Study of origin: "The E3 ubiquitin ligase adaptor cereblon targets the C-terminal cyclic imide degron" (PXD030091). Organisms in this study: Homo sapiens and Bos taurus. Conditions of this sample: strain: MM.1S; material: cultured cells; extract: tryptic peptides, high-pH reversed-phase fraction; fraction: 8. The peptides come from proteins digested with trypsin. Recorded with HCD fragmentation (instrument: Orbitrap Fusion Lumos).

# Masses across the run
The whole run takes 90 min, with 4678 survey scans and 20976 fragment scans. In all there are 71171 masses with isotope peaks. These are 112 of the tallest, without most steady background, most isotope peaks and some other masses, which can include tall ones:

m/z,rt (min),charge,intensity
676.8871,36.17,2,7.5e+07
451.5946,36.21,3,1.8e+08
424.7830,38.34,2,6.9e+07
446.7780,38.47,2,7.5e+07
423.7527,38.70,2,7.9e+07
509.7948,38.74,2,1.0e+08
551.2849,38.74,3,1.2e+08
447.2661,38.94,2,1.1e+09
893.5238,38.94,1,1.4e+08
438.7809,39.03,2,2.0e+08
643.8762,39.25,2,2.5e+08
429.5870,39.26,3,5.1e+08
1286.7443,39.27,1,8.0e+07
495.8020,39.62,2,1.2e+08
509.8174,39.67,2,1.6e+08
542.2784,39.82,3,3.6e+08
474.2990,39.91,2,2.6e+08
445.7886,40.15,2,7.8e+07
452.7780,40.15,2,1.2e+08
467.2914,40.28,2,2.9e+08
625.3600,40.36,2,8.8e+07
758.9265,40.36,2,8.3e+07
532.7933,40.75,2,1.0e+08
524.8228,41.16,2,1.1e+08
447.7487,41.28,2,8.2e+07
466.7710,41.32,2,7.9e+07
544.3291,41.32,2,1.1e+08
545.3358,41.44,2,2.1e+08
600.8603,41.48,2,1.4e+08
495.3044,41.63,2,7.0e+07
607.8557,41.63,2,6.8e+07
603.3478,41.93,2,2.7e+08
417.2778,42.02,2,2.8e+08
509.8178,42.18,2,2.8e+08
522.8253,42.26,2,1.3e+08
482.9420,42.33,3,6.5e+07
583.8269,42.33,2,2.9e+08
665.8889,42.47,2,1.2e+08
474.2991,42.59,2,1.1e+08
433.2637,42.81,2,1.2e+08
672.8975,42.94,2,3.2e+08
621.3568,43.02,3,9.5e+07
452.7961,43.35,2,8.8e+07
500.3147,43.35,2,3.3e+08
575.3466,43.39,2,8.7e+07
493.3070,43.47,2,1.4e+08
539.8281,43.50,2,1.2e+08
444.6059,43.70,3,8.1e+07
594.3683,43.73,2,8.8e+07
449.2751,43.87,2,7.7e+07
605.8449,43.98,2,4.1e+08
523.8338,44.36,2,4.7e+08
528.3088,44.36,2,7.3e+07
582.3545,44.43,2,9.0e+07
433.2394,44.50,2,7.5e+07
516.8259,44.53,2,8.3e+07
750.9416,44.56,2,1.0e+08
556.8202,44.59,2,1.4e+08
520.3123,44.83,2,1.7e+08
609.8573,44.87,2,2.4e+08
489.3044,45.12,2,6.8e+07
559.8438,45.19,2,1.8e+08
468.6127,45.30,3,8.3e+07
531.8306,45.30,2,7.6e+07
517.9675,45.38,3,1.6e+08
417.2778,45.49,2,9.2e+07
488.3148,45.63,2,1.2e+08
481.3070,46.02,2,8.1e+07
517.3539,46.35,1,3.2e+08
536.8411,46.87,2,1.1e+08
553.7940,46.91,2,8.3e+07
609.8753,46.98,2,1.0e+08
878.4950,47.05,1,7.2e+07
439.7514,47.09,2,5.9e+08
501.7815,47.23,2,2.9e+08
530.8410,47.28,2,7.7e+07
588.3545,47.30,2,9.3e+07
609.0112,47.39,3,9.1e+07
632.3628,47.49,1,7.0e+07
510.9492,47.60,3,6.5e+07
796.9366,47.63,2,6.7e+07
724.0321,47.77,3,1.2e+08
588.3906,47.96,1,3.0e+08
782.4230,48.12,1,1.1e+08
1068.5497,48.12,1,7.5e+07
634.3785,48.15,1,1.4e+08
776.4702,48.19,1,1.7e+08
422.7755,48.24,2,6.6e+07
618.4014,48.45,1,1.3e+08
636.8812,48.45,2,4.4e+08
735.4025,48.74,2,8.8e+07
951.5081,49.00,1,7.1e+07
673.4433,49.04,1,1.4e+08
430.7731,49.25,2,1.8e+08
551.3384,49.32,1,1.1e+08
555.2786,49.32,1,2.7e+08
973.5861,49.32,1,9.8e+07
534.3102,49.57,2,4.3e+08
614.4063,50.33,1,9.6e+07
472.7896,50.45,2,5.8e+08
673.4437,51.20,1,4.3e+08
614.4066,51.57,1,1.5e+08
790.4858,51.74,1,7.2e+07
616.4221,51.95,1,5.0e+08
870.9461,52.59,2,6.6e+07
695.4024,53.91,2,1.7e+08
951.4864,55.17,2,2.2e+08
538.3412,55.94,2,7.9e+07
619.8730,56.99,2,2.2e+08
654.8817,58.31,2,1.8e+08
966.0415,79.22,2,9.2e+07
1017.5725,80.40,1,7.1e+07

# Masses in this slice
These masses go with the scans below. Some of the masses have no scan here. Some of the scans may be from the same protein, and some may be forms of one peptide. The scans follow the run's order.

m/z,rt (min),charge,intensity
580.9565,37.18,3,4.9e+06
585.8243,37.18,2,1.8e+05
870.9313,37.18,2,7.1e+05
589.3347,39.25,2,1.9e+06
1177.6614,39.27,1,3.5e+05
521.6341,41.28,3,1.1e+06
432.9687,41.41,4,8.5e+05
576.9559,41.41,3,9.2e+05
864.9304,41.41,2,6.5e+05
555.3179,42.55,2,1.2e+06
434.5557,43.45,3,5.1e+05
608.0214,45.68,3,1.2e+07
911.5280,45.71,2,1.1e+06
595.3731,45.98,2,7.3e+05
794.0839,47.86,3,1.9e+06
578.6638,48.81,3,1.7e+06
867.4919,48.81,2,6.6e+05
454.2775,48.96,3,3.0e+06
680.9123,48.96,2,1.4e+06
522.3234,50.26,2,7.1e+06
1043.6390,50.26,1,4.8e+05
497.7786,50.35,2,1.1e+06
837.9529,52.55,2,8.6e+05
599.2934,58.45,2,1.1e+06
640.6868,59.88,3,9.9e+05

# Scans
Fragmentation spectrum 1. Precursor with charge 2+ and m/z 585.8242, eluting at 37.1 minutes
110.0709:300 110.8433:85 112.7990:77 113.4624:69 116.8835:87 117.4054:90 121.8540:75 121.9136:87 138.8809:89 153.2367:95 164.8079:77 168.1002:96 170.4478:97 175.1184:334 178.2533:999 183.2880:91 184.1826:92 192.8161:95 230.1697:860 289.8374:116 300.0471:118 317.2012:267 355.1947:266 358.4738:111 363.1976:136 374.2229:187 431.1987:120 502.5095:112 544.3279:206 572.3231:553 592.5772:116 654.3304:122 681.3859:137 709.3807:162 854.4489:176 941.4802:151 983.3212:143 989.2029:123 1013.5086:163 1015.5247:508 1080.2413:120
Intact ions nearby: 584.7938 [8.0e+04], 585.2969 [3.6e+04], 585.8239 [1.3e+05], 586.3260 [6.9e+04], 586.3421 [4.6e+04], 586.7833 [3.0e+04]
Ion assignments:
y1 +R: 175.1184
y3 +ST: 363.1976
y8: 854.4489
b1 +(+229.16)-S: 317.2012
b2 +G: 374.2229
b4 +PT: 572.3231
b5 +H: 709.3807
b5++: 355.1947
a4: 544.3279
a5: 681.3859
H immonium: 110.0709
tag ion: 230.1697
Suggested sequence: (+229.16)-SGPTHVSTR [0.99]
From: Chromatin assembly factor 1 subunit A (CHAF1A, Q13111)

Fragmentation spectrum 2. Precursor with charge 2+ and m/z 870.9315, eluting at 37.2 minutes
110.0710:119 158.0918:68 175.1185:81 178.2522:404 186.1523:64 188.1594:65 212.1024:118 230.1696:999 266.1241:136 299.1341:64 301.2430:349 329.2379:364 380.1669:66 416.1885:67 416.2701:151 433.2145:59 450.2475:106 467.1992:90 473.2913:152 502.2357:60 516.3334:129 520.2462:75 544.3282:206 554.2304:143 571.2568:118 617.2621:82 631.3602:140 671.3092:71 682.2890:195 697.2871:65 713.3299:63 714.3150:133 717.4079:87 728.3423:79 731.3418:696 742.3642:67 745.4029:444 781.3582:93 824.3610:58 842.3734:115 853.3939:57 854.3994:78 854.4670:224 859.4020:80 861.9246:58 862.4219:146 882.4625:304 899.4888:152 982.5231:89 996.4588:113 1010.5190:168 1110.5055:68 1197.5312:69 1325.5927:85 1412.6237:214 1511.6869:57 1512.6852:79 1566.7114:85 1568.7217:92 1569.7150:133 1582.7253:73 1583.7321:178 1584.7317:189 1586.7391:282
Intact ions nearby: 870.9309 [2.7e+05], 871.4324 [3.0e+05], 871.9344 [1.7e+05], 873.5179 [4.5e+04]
Ion assignments:
y1 +R: 175.1185
y4 +NSG: 433.2145
y5 +S: 520.2462
y7 +PN: 731.3418
y8 +Q: 859.4020
y9 +H: 996.4588
y10 +N: 1110.5055
y11 +S: 1197.5312
y13 +GA: 1325.5927
y14 +S: 1412.6237
b1 +(+229.16)-V: 329.2379
b2 +S: 416.2701
b3 +G: 473.2913
b4 +A: 544.3282
b5 +S: 631.3602
b6 +N: 745.4029
b7 +H: 882.4625
b8 +Q: 1010.5190
y1-NH3: 158.0918
y4-NH3: 416.1885
y5-H2O: 502.2357
y6-NH3: 617.2621
y7-H2O: 713.3299
y7-NH3: 714.3150
y8-NH3: 842.3734
a1: 301.2430
a4: 516.3334
a6: 717.4079
a7: 854.4670
a8: 982.5231
parent-H2O++: 861.9246
parent-NH3++: 862.4219
int PN: 212.1024
int HQ: 266.1241
int PNS: 299.1341
int NHQ: 380.1669
int SNHQ: 467.1992
H immonium: 110.0710
tag ion: 230.1696
Suggested sequence: (+229.16)-VSGASNHQPNSNSGR [0.99]
From: Isoleucine--tRNA ligase, mitochondrial (IARS2, Q9NSE4)

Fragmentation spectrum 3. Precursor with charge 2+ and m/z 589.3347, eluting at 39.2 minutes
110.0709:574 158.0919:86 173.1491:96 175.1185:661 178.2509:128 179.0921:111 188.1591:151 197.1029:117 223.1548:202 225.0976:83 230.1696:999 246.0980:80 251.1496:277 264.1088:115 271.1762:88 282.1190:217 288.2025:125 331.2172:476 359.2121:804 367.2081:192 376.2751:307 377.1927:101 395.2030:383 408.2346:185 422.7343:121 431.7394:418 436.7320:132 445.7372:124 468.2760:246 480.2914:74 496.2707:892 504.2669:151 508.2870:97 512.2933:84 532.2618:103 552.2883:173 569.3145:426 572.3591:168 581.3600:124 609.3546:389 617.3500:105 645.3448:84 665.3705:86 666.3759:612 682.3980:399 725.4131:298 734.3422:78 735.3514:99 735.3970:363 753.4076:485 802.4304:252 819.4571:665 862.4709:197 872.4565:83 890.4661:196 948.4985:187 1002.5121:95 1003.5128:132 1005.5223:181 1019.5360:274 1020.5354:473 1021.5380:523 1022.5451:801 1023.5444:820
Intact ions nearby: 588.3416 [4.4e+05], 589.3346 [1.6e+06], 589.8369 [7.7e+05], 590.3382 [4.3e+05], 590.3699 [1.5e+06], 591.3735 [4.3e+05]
Ion assignments:
y1 +R: 175.1185
y2 +I: 288.2025
y4 +SH: 512.2933
y5 +G: 569.3145
y6 +L: 682.3980
y7 +H: 819.4571
b1 +(+229.16)-E: 359.2121
b2 +H: 496.2707
b3 +L: 609.3546
b4 +G: 666.3759
b5 +S: 753.4076
b6 +H: 890.4661
b6++: 445.7372
y1-NH3: 158.0919
y2-NH3: 271.1762
y3-NH3: 408.2346
y5-NH3: 552.2883
y6-NH3: 665.3705
y7-NH3: 802.4304
b5-H2O: 735.3970
b6-H2O: 872.4565
b6-H2O++: 436.7320
a1: 331.2172
a2: 468.2760
a3: 581.3600
a5: 725.4131
a6: 862.4709
int SH-CO: 197.1029
int HL-CO: 223.1548
int SH: 225.0976
int HL: 251.1496
int GSH-H2O: 264.1088
int GSH: 282.1190
int HLGS: 395.2030
H immonium: 110.0709
tag ion: 230.1696
Suggested sequence: (+229.16)-EHLGSHIR [0.99]
From: Pro-interleukin-16 (IL16, Q14005)

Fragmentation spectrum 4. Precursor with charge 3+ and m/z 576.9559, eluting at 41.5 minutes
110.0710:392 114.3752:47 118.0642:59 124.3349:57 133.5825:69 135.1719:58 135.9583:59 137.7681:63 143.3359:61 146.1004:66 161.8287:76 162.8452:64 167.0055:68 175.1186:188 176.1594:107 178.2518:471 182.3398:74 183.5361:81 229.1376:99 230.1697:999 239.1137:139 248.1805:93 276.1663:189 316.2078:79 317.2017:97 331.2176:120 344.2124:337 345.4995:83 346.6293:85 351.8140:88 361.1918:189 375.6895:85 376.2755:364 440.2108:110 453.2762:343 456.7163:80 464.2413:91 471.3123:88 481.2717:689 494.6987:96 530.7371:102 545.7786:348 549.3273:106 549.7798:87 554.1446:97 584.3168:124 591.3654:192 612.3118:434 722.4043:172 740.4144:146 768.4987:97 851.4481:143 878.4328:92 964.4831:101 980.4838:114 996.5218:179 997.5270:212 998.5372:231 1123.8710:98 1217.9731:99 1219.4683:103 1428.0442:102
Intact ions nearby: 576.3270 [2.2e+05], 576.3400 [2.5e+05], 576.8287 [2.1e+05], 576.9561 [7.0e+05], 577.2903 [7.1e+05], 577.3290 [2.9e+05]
Ion assignments:
y1 +K(+229.16): 376.2755
y3 +SQ: 591.3654
y4 +M: 722.4043
y5 +E: 851.4481
y6 +E: 980.4838
b1 +(+229.16)-N: 344.2124
b2 +H: 481.2717
b3 +M: 612.3118
b2-NH3: 464.2413
a2: 453.2762
a3: 584.3168
H immonium: 110.0710
tag ion: 230.1697
Suggested sequence: (+229.16)-NHMHEEMSQK(+229.16) [0.99]
From: Sarcoplasmic/endoplasmic reticulum calcium ATPase 3 (ATP2A3, Q93084)

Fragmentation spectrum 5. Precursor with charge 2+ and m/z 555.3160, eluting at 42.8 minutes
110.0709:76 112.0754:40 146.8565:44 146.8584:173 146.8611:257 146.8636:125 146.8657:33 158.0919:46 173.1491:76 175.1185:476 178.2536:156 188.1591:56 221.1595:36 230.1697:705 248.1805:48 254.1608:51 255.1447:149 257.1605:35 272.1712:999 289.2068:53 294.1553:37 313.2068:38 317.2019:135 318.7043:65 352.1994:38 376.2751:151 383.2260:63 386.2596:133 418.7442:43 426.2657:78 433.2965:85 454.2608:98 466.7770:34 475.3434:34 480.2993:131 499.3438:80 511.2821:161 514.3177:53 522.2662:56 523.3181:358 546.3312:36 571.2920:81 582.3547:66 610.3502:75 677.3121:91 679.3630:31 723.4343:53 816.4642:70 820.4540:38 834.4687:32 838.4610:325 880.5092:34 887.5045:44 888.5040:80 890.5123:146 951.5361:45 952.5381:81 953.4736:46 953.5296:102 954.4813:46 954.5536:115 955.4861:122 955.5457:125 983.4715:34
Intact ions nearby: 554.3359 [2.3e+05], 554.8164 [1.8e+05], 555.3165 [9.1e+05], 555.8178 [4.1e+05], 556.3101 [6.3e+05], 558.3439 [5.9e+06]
Ion assignments:
y1 +R: 175.1185
y2 +P: 272.1712
b1 +(+229.16)-S: 317.2019
b2 +H: 454.2608
b3 +G: 511.2821
b4 +V: 610.3502
b5 +L: 723.4343
b6 +D: 838.4610
y1-NH3: 158.0919
y2-H2O: 254.1608
y2-NH3: 255.1447
b6-H2O: 820.4540
a1: 289.2068
a2: 426.2657
a4: 582.3547
int HGV: 294.1553
H immonium: 110.0709
tag ion: 230.1697
Suggested sequence: (+229.16)-SHGVLDPR [0.95]
From: UbiA prenyltransferase domain-containing protein 1 (UBIAD1, Q9Y5Z9)

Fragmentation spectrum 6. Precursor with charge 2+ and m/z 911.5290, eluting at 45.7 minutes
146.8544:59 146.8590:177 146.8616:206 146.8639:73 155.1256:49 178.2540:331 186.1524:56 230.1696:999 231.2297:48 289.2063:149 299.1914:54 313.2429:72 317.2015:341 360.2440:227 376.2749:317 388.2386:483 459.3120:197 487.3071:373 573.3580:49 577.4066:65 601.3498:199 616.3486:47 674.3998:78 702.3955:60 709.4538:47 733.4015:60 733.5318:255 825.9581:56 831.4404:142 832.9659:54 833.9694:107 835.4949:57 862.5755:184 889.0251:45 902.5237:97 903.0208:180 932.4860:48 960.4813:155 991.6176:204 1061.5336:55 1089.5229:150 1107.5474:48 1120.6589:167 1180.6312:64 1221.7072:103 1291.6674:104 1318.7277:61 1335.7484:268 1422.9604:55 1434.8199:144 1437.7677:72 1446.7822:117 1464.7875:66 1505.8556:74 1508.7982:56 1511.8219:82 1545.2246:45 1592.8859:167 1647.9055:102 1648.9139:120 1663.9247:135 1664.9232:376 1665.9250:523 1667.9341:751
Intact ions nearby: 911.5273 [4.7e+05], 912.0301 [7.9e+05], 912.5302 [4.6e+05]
Ion assignments:
y1 +K(+229.16): 376.2749
y2 +K(+229.16): 733.5318
y3 +E: 862.5755
y4 +E: 991.6176
y5 +E: 1120.6589
y6 +T: 1221.7072
y7 +N: 1335.7484
y8 +V: 1434.8199
y9 +A: 1505.8556
b1 +(+229.16)-S: 317.2015
b2 +A: 388.2386
b3 +V: 487.3071
b4 +N: 601.3498
b5 +T: 702.3955
b6 +E: 831.4404
b7 +E: 960.4813
b8 +E: 1089.5229
b9 +K(+229.16): 1446.7822
y7-NH3: 1318.7277
a1: 289.2063
a2: 360.2440
a3: 459.3120
a4: 573.3580
a5: 674.3998
a7: 932.4860
a8: 1061.5336
parent-H2O++: 902.5237
parent-NH3++: 903.0208
int EEK(+229.16): 616.3486
tag ion: 230.1696
Suggested sequence: (+229.16)-SAVNTEEEK(+229.16)K(+229.16) [0.99]
From: Alpha-mannosidase 2 (MAN2A1, Q16706)

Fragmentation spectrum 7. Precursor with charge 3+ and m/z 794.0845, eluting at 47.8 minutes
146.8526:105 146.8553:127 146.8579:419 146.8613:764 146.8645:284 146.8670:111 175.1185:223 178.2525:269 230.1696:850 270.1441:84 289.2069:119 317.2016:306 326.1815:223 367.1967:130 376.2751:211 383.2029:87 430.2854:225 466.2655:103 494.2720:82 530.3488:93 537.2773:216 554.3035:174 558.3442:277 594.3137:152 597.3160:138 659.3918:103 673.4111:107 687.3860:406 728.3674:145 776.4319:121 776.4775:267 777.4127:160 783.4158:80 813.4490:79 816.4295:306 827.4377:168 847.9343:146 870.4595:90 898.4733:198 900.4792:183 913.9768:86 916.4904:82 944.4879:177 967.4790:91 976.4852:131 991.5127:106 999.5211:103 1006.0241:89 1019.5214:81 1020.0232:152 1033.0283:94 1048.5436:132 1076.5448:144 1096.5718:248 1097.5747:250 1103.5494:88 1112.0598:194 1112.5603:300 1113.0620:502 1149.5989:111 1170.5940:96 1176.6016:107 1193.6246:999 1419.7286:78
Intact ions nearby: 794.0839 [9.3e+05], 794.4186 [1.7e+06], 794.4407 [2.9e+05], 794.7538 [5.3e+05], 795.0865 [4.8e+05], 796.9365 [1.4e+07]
Ion assignments:
y1 +R: 175.1185
y6: 554.3035
y8 +SS: 728.3674
y9 +V: 827.4377
y10 +A: 898.4733
y11 +T: 999.5211
y12 +P: 1096.5718
y13 +P: 1193.6246
y13++: 597.3160
b1 +(+229.16)-S: 317.2016
b2 +L: 430.2854
b3 +Q: 558.3442
b4 +E: 687.3860
b5 +E: 816.4295
b6 +Q: 944.4879
b8++ +SR: 594.3137
b12++: 777.4127
b14++ +VS: 870.4595
b15++ +S: 913.9768
b18++ +PGG: 1019.5214
y3-NH3: 326.1815
y4-NH3: 383.2029
y6-NH3: 537.2773
y13-NH3: 1176.6016
y15-NH3: 1419.7286
y19-NH3++: 967.4790
b8-NH3: 1170.5940
a1: 289.2069
a3: 530.3488
a4: 659.3918
a6: 916.4904
int PTA: 270.1441
int PPTA: 367.1967
int PPTAV: 466.2655
tag ion: 230.1696
b18++ isotope: 1020.0232
y12 isotope: 1097.5747
Suggested sequence: (+229.16)-SLQEEQSRPPTAVSSPGGPAR [0.99]
From: Kanadaptin (SLC4A1AP, Q9BWU0)

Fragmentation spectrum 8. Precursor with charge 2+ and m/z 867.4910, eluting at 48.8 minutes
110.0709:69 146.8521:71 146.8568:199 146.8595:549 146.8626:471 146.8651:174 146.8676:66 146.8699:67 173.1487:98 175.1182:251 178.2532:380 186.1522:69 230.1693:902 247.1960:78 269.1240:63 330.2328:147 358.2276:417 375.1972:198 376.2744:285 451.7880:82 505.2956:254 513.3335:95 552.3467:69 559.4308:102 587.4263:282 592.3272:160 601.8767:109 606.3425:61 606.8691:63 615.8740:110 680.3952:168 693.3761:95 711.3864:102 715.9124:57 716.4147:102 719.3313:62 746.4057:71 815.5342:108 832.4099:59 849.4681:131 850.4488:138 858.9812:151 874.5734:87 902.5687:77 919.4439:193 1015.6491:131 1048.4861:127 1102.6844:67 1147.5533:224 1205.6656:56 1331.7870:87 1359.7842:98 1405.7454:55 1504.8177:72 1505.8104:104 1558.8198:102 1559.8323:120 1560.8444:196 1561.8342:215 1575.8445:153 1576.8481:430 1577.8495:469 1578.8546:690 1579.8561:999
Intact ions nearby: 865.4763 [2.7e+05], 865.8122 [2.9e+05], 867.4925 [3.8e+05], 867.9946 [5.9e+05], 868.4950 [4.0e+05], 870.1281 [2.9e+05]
Ion assignments:
y1 +R: 175.1182
y3 +AE: 375.1972
y6 +SQE: 719.3313
y7 +L: 832.4099
y8 +S: 919.4439
y9 +E: 1048.4861
y10 +V: 1147.5533
b1 +(+229.16)-K(+229.16): 587.4263
b3 +VE: 815.5342
b4 +S: 902.5687
b5 +L: 1015.6491
b6 +S: 1102.6844
b7++ +Q: 615.8740
b8 +E: 1359.7842
b8++: 680.3952
b9++ +A: 715.9124
b7-H2O++: 606.8691
a1: 559.4308
a4: 874.5734
a8: 1331.7870
parent-NH3++: 858.9812
tag ion: 230.1693
Suggested sequence: (+229.16)-K(+229.16)VESLSQEAER [0.99]
From: Charged multivesicular body protein 7 (CHMP7, Q8WUX9)

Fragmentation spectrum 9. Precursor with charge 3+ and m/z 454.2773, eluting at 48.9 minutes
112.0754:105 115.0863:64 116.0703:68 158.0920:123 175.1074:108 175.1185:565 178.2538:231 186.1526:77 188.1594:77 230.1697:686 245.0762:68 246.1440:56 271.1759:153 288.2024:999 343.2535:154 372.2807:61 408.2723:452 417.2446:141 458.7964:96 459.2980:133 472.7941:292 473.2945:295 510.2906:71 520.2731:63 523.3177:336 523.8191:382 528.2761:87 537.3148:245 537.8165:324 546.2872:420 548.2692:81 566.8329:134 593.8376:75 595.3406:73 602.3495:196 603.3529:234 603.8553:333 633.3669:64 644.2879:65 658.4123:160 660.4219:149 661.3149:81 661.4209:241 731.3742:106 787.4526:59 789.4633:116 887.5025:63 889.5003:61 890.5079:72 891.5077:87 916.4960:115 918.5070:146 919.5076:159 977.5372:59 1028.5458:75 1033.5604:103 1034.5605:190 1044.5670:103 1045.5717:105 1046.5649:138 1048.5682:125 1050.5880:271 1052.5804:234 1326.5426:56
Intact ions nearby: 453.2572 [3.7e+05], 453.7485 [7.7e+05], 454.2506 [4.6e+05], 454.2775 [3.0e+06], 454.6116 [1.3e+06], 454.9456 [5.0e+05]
Ion assignments:
y1 +R: 175.1185
y2 +L: 288.2024
b1 +(+229.16)-L: 343.2535
y1-NH3: 158.0920
y2-NH3: 271.1759
tag ion: 230.1697
Suggested sequence: (+229.16)-LVM(+15.99)AAANRLR picked at isotope +1 [0.90] / (+229.16)-LK(+229.16)DEEIR [0.05]
More than one peptide fits the precursor and some of the fragments.
From: Trifunctional enzyme subunit beta, mitochondrial (HADHB, P55084)

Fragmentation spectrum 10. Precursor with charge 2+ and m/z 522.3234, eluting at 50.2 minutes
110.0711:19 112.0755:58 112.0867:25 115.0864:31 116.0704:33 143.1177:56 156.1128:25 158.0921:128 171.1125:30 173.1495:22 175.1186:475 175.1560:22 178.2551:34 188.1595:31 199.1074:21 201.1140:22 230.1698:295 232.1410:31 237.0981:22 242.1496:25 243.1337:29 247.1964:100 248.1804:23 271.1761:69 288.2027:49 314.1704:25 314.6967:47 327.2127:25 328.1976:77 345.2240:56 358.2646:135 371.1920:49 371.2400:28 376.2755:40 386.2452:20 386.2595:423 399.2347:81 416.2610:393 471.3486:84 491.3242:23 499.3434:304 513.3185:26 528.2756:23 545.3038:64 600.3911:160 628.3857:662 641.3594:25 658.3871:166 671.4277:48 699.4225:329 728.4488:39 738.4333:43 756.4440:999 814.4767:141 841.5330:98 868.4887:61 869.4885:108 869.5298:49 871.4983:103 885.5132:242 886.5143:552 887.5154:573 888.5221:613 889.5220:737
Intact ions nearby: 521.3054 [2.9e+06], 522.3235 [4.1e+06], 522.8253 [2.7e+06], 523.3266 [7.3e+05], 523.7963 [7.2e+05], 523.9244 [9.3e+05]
Ion assignments:
y1 +R: 175.1186
y2 +L: 288.2027
y3 +Q: 416.2610
y4 +E: 545.3038
y5 +L: 658.3871
b2 +(+229.16)-GV: 386.2595
b3 +L: 499.3434
b4 +E: 628.3857
b5 +Q: 756.4440
b6 +L: 869.5298
y1-NH3: 158.0921
y2-NH3: 271.1761
y3-NH3: 399.2347
y4-NH3: 528.2756
y5-NH3: 641.3594
b5-H2O: 738.4333
a2: 358.2646
a3: 471.3486
a4: 600.3911
a5: 728.4488
a6: 841.5330
parent-H2O++: 513.3185
int QL: 242.1496
int LE: 243.1337
int LEQ: 371.1920
R-NH3 immonium: 112.0867
tag ion: 230.1698
Suggested sequence: (+229.16)-GVLEQLR [0.98]
From: Xanthine dehydrogenase/oxidase (XDH, P47989)

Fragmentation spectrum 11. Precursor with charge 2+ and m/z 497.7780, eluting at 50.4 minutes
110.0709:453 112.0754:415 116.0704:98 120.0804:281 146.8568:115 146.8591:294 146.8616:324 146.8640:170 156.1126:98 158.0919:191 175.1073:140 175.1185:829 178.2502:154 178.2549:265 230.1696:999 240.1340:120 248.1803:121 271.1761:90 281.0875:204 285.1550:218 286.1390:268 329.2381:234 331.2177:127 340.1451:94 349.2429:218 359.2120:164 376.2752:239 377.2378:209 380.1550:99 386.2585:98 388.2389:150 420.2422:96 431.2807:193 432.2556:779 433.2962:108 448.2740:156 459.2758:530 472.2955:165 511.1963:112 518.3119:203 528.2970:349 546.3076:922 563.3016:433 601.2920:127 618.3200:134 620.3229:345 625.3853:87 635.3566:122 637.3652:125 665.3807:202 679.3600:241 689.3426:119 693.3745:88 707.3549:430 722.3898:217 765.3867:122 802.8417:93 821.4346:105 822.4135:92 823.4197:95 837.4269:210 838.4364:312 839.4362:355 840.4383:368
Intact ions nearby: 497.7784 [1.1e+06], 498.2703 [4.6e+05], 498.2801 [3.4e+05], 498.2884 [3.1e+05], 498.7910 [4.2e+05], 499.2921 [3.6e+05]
Ion assignments: none made
Suggested sequence: none found

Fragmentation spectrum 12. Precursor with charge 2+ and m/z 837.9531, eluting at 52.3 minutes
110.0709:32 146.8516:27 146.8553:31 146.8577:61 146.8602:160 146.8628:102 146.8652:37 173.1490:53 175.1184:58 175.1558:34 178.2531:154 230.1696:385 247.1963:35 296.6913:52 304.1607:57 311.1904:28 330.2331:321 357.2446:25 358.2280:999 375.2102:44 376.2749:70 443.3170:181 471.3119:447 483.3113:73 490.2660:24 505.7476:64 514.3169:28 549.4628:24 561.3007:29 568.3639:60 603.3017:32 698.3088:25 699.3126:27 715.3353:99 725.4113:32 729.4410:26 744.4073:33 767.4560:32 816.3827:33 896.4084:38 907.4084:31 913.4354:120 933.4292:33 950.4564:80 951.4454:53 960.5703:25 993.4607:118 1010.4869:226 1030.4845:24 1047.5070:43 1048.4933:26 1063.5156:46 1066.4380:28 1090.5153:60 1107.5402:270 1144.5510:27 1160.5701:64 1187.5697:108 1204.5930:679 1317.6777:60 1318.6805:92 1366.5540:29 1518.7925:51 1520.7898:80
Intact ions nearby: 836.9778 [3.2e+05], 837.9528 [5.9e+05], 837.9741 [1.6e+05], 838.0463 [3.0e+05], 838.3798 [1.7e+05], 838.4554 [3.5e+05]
Ion assignments:
y1 +R: 175.1184
y2 +E: 304.1607
y6: 715.3353
y7 +T: 816.3827
y8 +P: 913.4354
y9 +P: 1010.4869
y9++: 505.7476
y10 +P: 1107.5402
y11 +P: 1204.5930
y12 +L: 1317.6777
b1 +(+229.16)-Q: 358.2280
b2 +L: 471.3119
b3 +P: 568.3639
b7: 960.5703
y6-NH3: 698.3088
y8-NH3: 896.4084
y9-NH3: 993.4607
y10-NH3: 1090.5153
y11-NH3: 1187.5697
a1: 330.2331
a2: 443.3170
int PPPPT: 490.2660
int PPPTPA: 561.3007
tag ion: 230.1696
y12 isotope: 1318.6805
Suggested sequence: (+229.16)-QLPPPPTPANEER [0.99]
From: Actin nucleation-promoting factor WAS (WAS, P42768)

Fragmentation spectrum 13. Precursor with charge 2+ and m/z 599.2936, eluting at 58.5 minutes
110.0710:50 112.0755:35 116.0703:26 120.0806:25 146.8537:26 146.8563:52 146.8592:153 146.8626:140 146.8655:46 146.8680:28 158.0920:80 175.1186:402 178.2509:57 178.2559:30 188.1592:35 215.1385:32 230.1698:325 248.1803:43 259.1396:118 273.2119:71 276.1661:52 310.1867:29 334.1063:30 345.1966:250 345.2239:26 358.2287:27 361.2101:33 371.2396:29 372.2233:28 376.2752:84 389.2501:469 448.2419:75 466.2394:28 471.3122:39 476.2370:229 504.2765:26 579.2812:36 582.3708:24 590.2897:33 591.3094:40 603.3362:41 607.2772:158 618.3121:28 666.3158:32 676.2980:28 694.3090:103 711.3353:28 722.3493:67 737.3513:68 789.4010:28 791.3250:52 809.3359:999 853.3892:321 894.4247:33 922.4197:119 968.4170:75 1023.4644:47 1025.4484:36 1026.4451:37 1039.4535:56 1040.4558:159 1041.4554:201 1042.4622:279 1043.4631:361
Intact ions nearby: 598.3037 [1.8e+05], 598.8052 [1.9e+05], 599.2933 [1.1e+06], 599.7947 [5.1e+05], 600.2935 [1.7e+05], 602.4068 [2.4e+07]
Ion assignments:
y1 +R: 175.1186
y2 +T: 276.1661
y3 +L: 389.2501
y4 +D: 504.2765
y5 +S: 591.3094
y6 +M: 722.3493
y7 +M: 853.3892
b1 +(+229.16)-D: 345.1966
b2 +M: 476.2370
b3 +M: 607.2772
b4 +S: 694.3090
b5 +D: 809.3359
b6 +L: 922.4197
b7 +T: 1023.4644
y1-NH3: 158.0920
y2-NH3: 259.1396
y3-H2O: 371.2396
y3-NH3: 372.2233
b4-H2O: 676.2980
b5-H2O: 791.3250
a2: 448.2419
a3: 579.2812
a4: 666.3158
a6: 894.4247
parent-H2O++: 590.2897
int LT: 215.1385
int MSD: 334.1063
tag ion: 230.1698
Suggested sequence: (+229.16)-DMMSDLTR [0.99]
From: Engulfment and cell motility protein 1 (ELMO1, Q92556)

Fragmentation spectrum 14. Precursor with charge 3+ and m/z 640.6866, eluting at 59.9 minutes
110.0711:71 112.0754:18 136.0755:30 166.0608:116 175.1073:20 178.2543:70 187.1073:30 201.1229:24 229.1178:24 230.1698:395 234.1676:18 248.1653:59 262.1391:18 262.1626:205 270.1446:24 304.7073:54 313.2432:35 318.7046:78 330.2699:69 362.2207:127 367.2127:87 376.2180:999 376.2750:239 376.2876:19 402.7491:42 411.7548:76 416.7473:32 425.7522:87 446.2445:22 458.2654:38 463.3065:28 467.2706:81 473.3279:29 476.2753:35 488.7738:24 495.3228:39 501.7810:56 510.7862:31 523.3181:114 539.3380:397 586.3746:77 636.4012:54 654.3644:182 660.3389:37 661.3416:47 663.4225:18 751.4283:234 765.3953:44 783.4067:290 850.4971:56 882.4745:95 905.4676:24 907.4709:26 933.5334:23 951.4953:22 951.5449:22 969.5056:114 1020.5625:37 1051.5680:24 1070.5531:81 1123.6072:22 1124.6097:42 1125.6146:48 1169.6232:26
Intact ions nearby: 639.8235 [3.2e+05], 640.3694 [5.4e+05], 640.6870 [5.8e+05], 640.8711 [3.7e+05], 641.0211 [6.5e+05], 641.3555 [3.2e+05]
Ion assignments:
y1 +K(+229.16): 376.2876
b4: 751.4283
b4++: 376.2180
b5 +V: 850.4971
b5++: 425.7522
y7-NH3: 1051.5680
b4-H2O++: 367.2127
b5-H2O++: 416.7473
Y immonium: 136.0755
Suggested sequence: (+229.16)-M(+15.99)FRAVEEGLTYK(+229.16) picked at isotope +2 [0.30]
From: RRP12-like protein (RRP12, Q5JTH9), if the peptide is right

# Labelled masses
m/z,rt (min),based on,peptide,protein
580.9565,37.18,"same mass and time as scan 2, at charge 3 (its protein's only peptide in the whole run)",(+229.16)-VSGASNHQPNSNSGR,IARS2 (rests on one peptide)
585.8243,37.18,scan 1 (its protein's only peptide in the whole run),(+229.16)-SGPTHVSTR,CHAF1A (rests on one peptide)
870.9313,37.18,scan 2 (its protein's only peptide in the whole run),(+229.16)-VSGASNHQPNSNSGR,IARS2 (rests on one peptide)
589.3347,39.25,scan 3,(+229.16)-EHLGSHIR,IL16
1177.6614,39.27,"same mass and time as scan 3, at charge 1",(+229.16)-EHLGSHIR,IL16
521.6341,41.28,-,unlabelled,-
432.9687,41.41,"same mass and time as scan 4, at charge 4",(+229.16)-NHMHEEMSQK(+229.16),ATP2A3
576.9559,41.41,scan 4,(+229.16)-NHMHEEMSQK(+229.16),ATP2A3
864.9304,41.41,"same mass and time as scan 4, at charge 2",(+229.16)-NHMHEEMSQK(+229.16),ATP2A3
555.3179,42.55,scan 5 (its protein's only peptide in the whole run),(+229.16)-SHGVLDPR,UBIAD1 (rests on one peptide)
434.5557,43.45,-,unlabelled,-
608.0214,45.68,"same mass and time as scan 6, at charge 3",(+229.16)-SAVNTEEEK(+229.16)K(+229.16),MAN2A1
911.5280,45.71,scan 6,(+229.16)-SAVNTEEEK(+229.16)K(+229.16),MAN2A1
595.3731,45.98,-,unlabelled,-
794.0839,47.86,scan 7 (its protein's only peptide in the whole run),(+229.16)-SLQEEQSRPPTAVSSPGGPAR,SLC4A1AP (rests on one peptide)
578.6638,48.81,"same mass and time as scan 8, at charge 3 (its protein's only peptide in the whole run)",(+229.16)-K(+229.16)VESLSQEAER,CHMP7 (rests on one peptide)
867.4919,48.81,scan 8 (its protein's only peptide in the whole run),(+229.16)-K(+229.16)VESLSQEAER,CHMP7 (rests on one peptide)
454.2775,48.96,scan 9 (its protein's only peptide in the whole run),(+229.16)-LVM(+15.99)AAANRLR picked at isotope +1,HADHB (rests on one peptide)
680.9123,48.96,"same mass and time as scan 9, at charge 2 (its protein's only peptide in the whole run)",(+229.16)-LVM(+15.99)AAANRLR picked at isotope +1,HADHB (rests on one peptide)
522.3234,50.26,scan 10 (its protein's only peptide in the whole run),(+229.16)-GVLEQLR,XDH (rests on one peptide)
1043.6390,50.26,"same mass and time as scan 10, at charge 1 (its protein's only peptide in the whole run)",(+229.16)-GVLEQLR,XDH (rests on one peptide)
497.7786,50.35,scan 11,unlabelled,-
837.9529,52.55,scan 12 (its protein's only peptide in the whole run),(+229.16)-QLPPPPTPANEER,WAS (rests on one peptide)
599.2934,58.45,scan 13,(+229.16)-DMMSDLTR,ELMO1
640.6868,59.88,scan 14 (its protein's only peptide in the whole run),(+229.16)-M(+15.99)FRAVEEGLTYK(+229.16) picked at isotope +2 (only a guess),"RRP12, if the peptide is right (rests on one peptide)"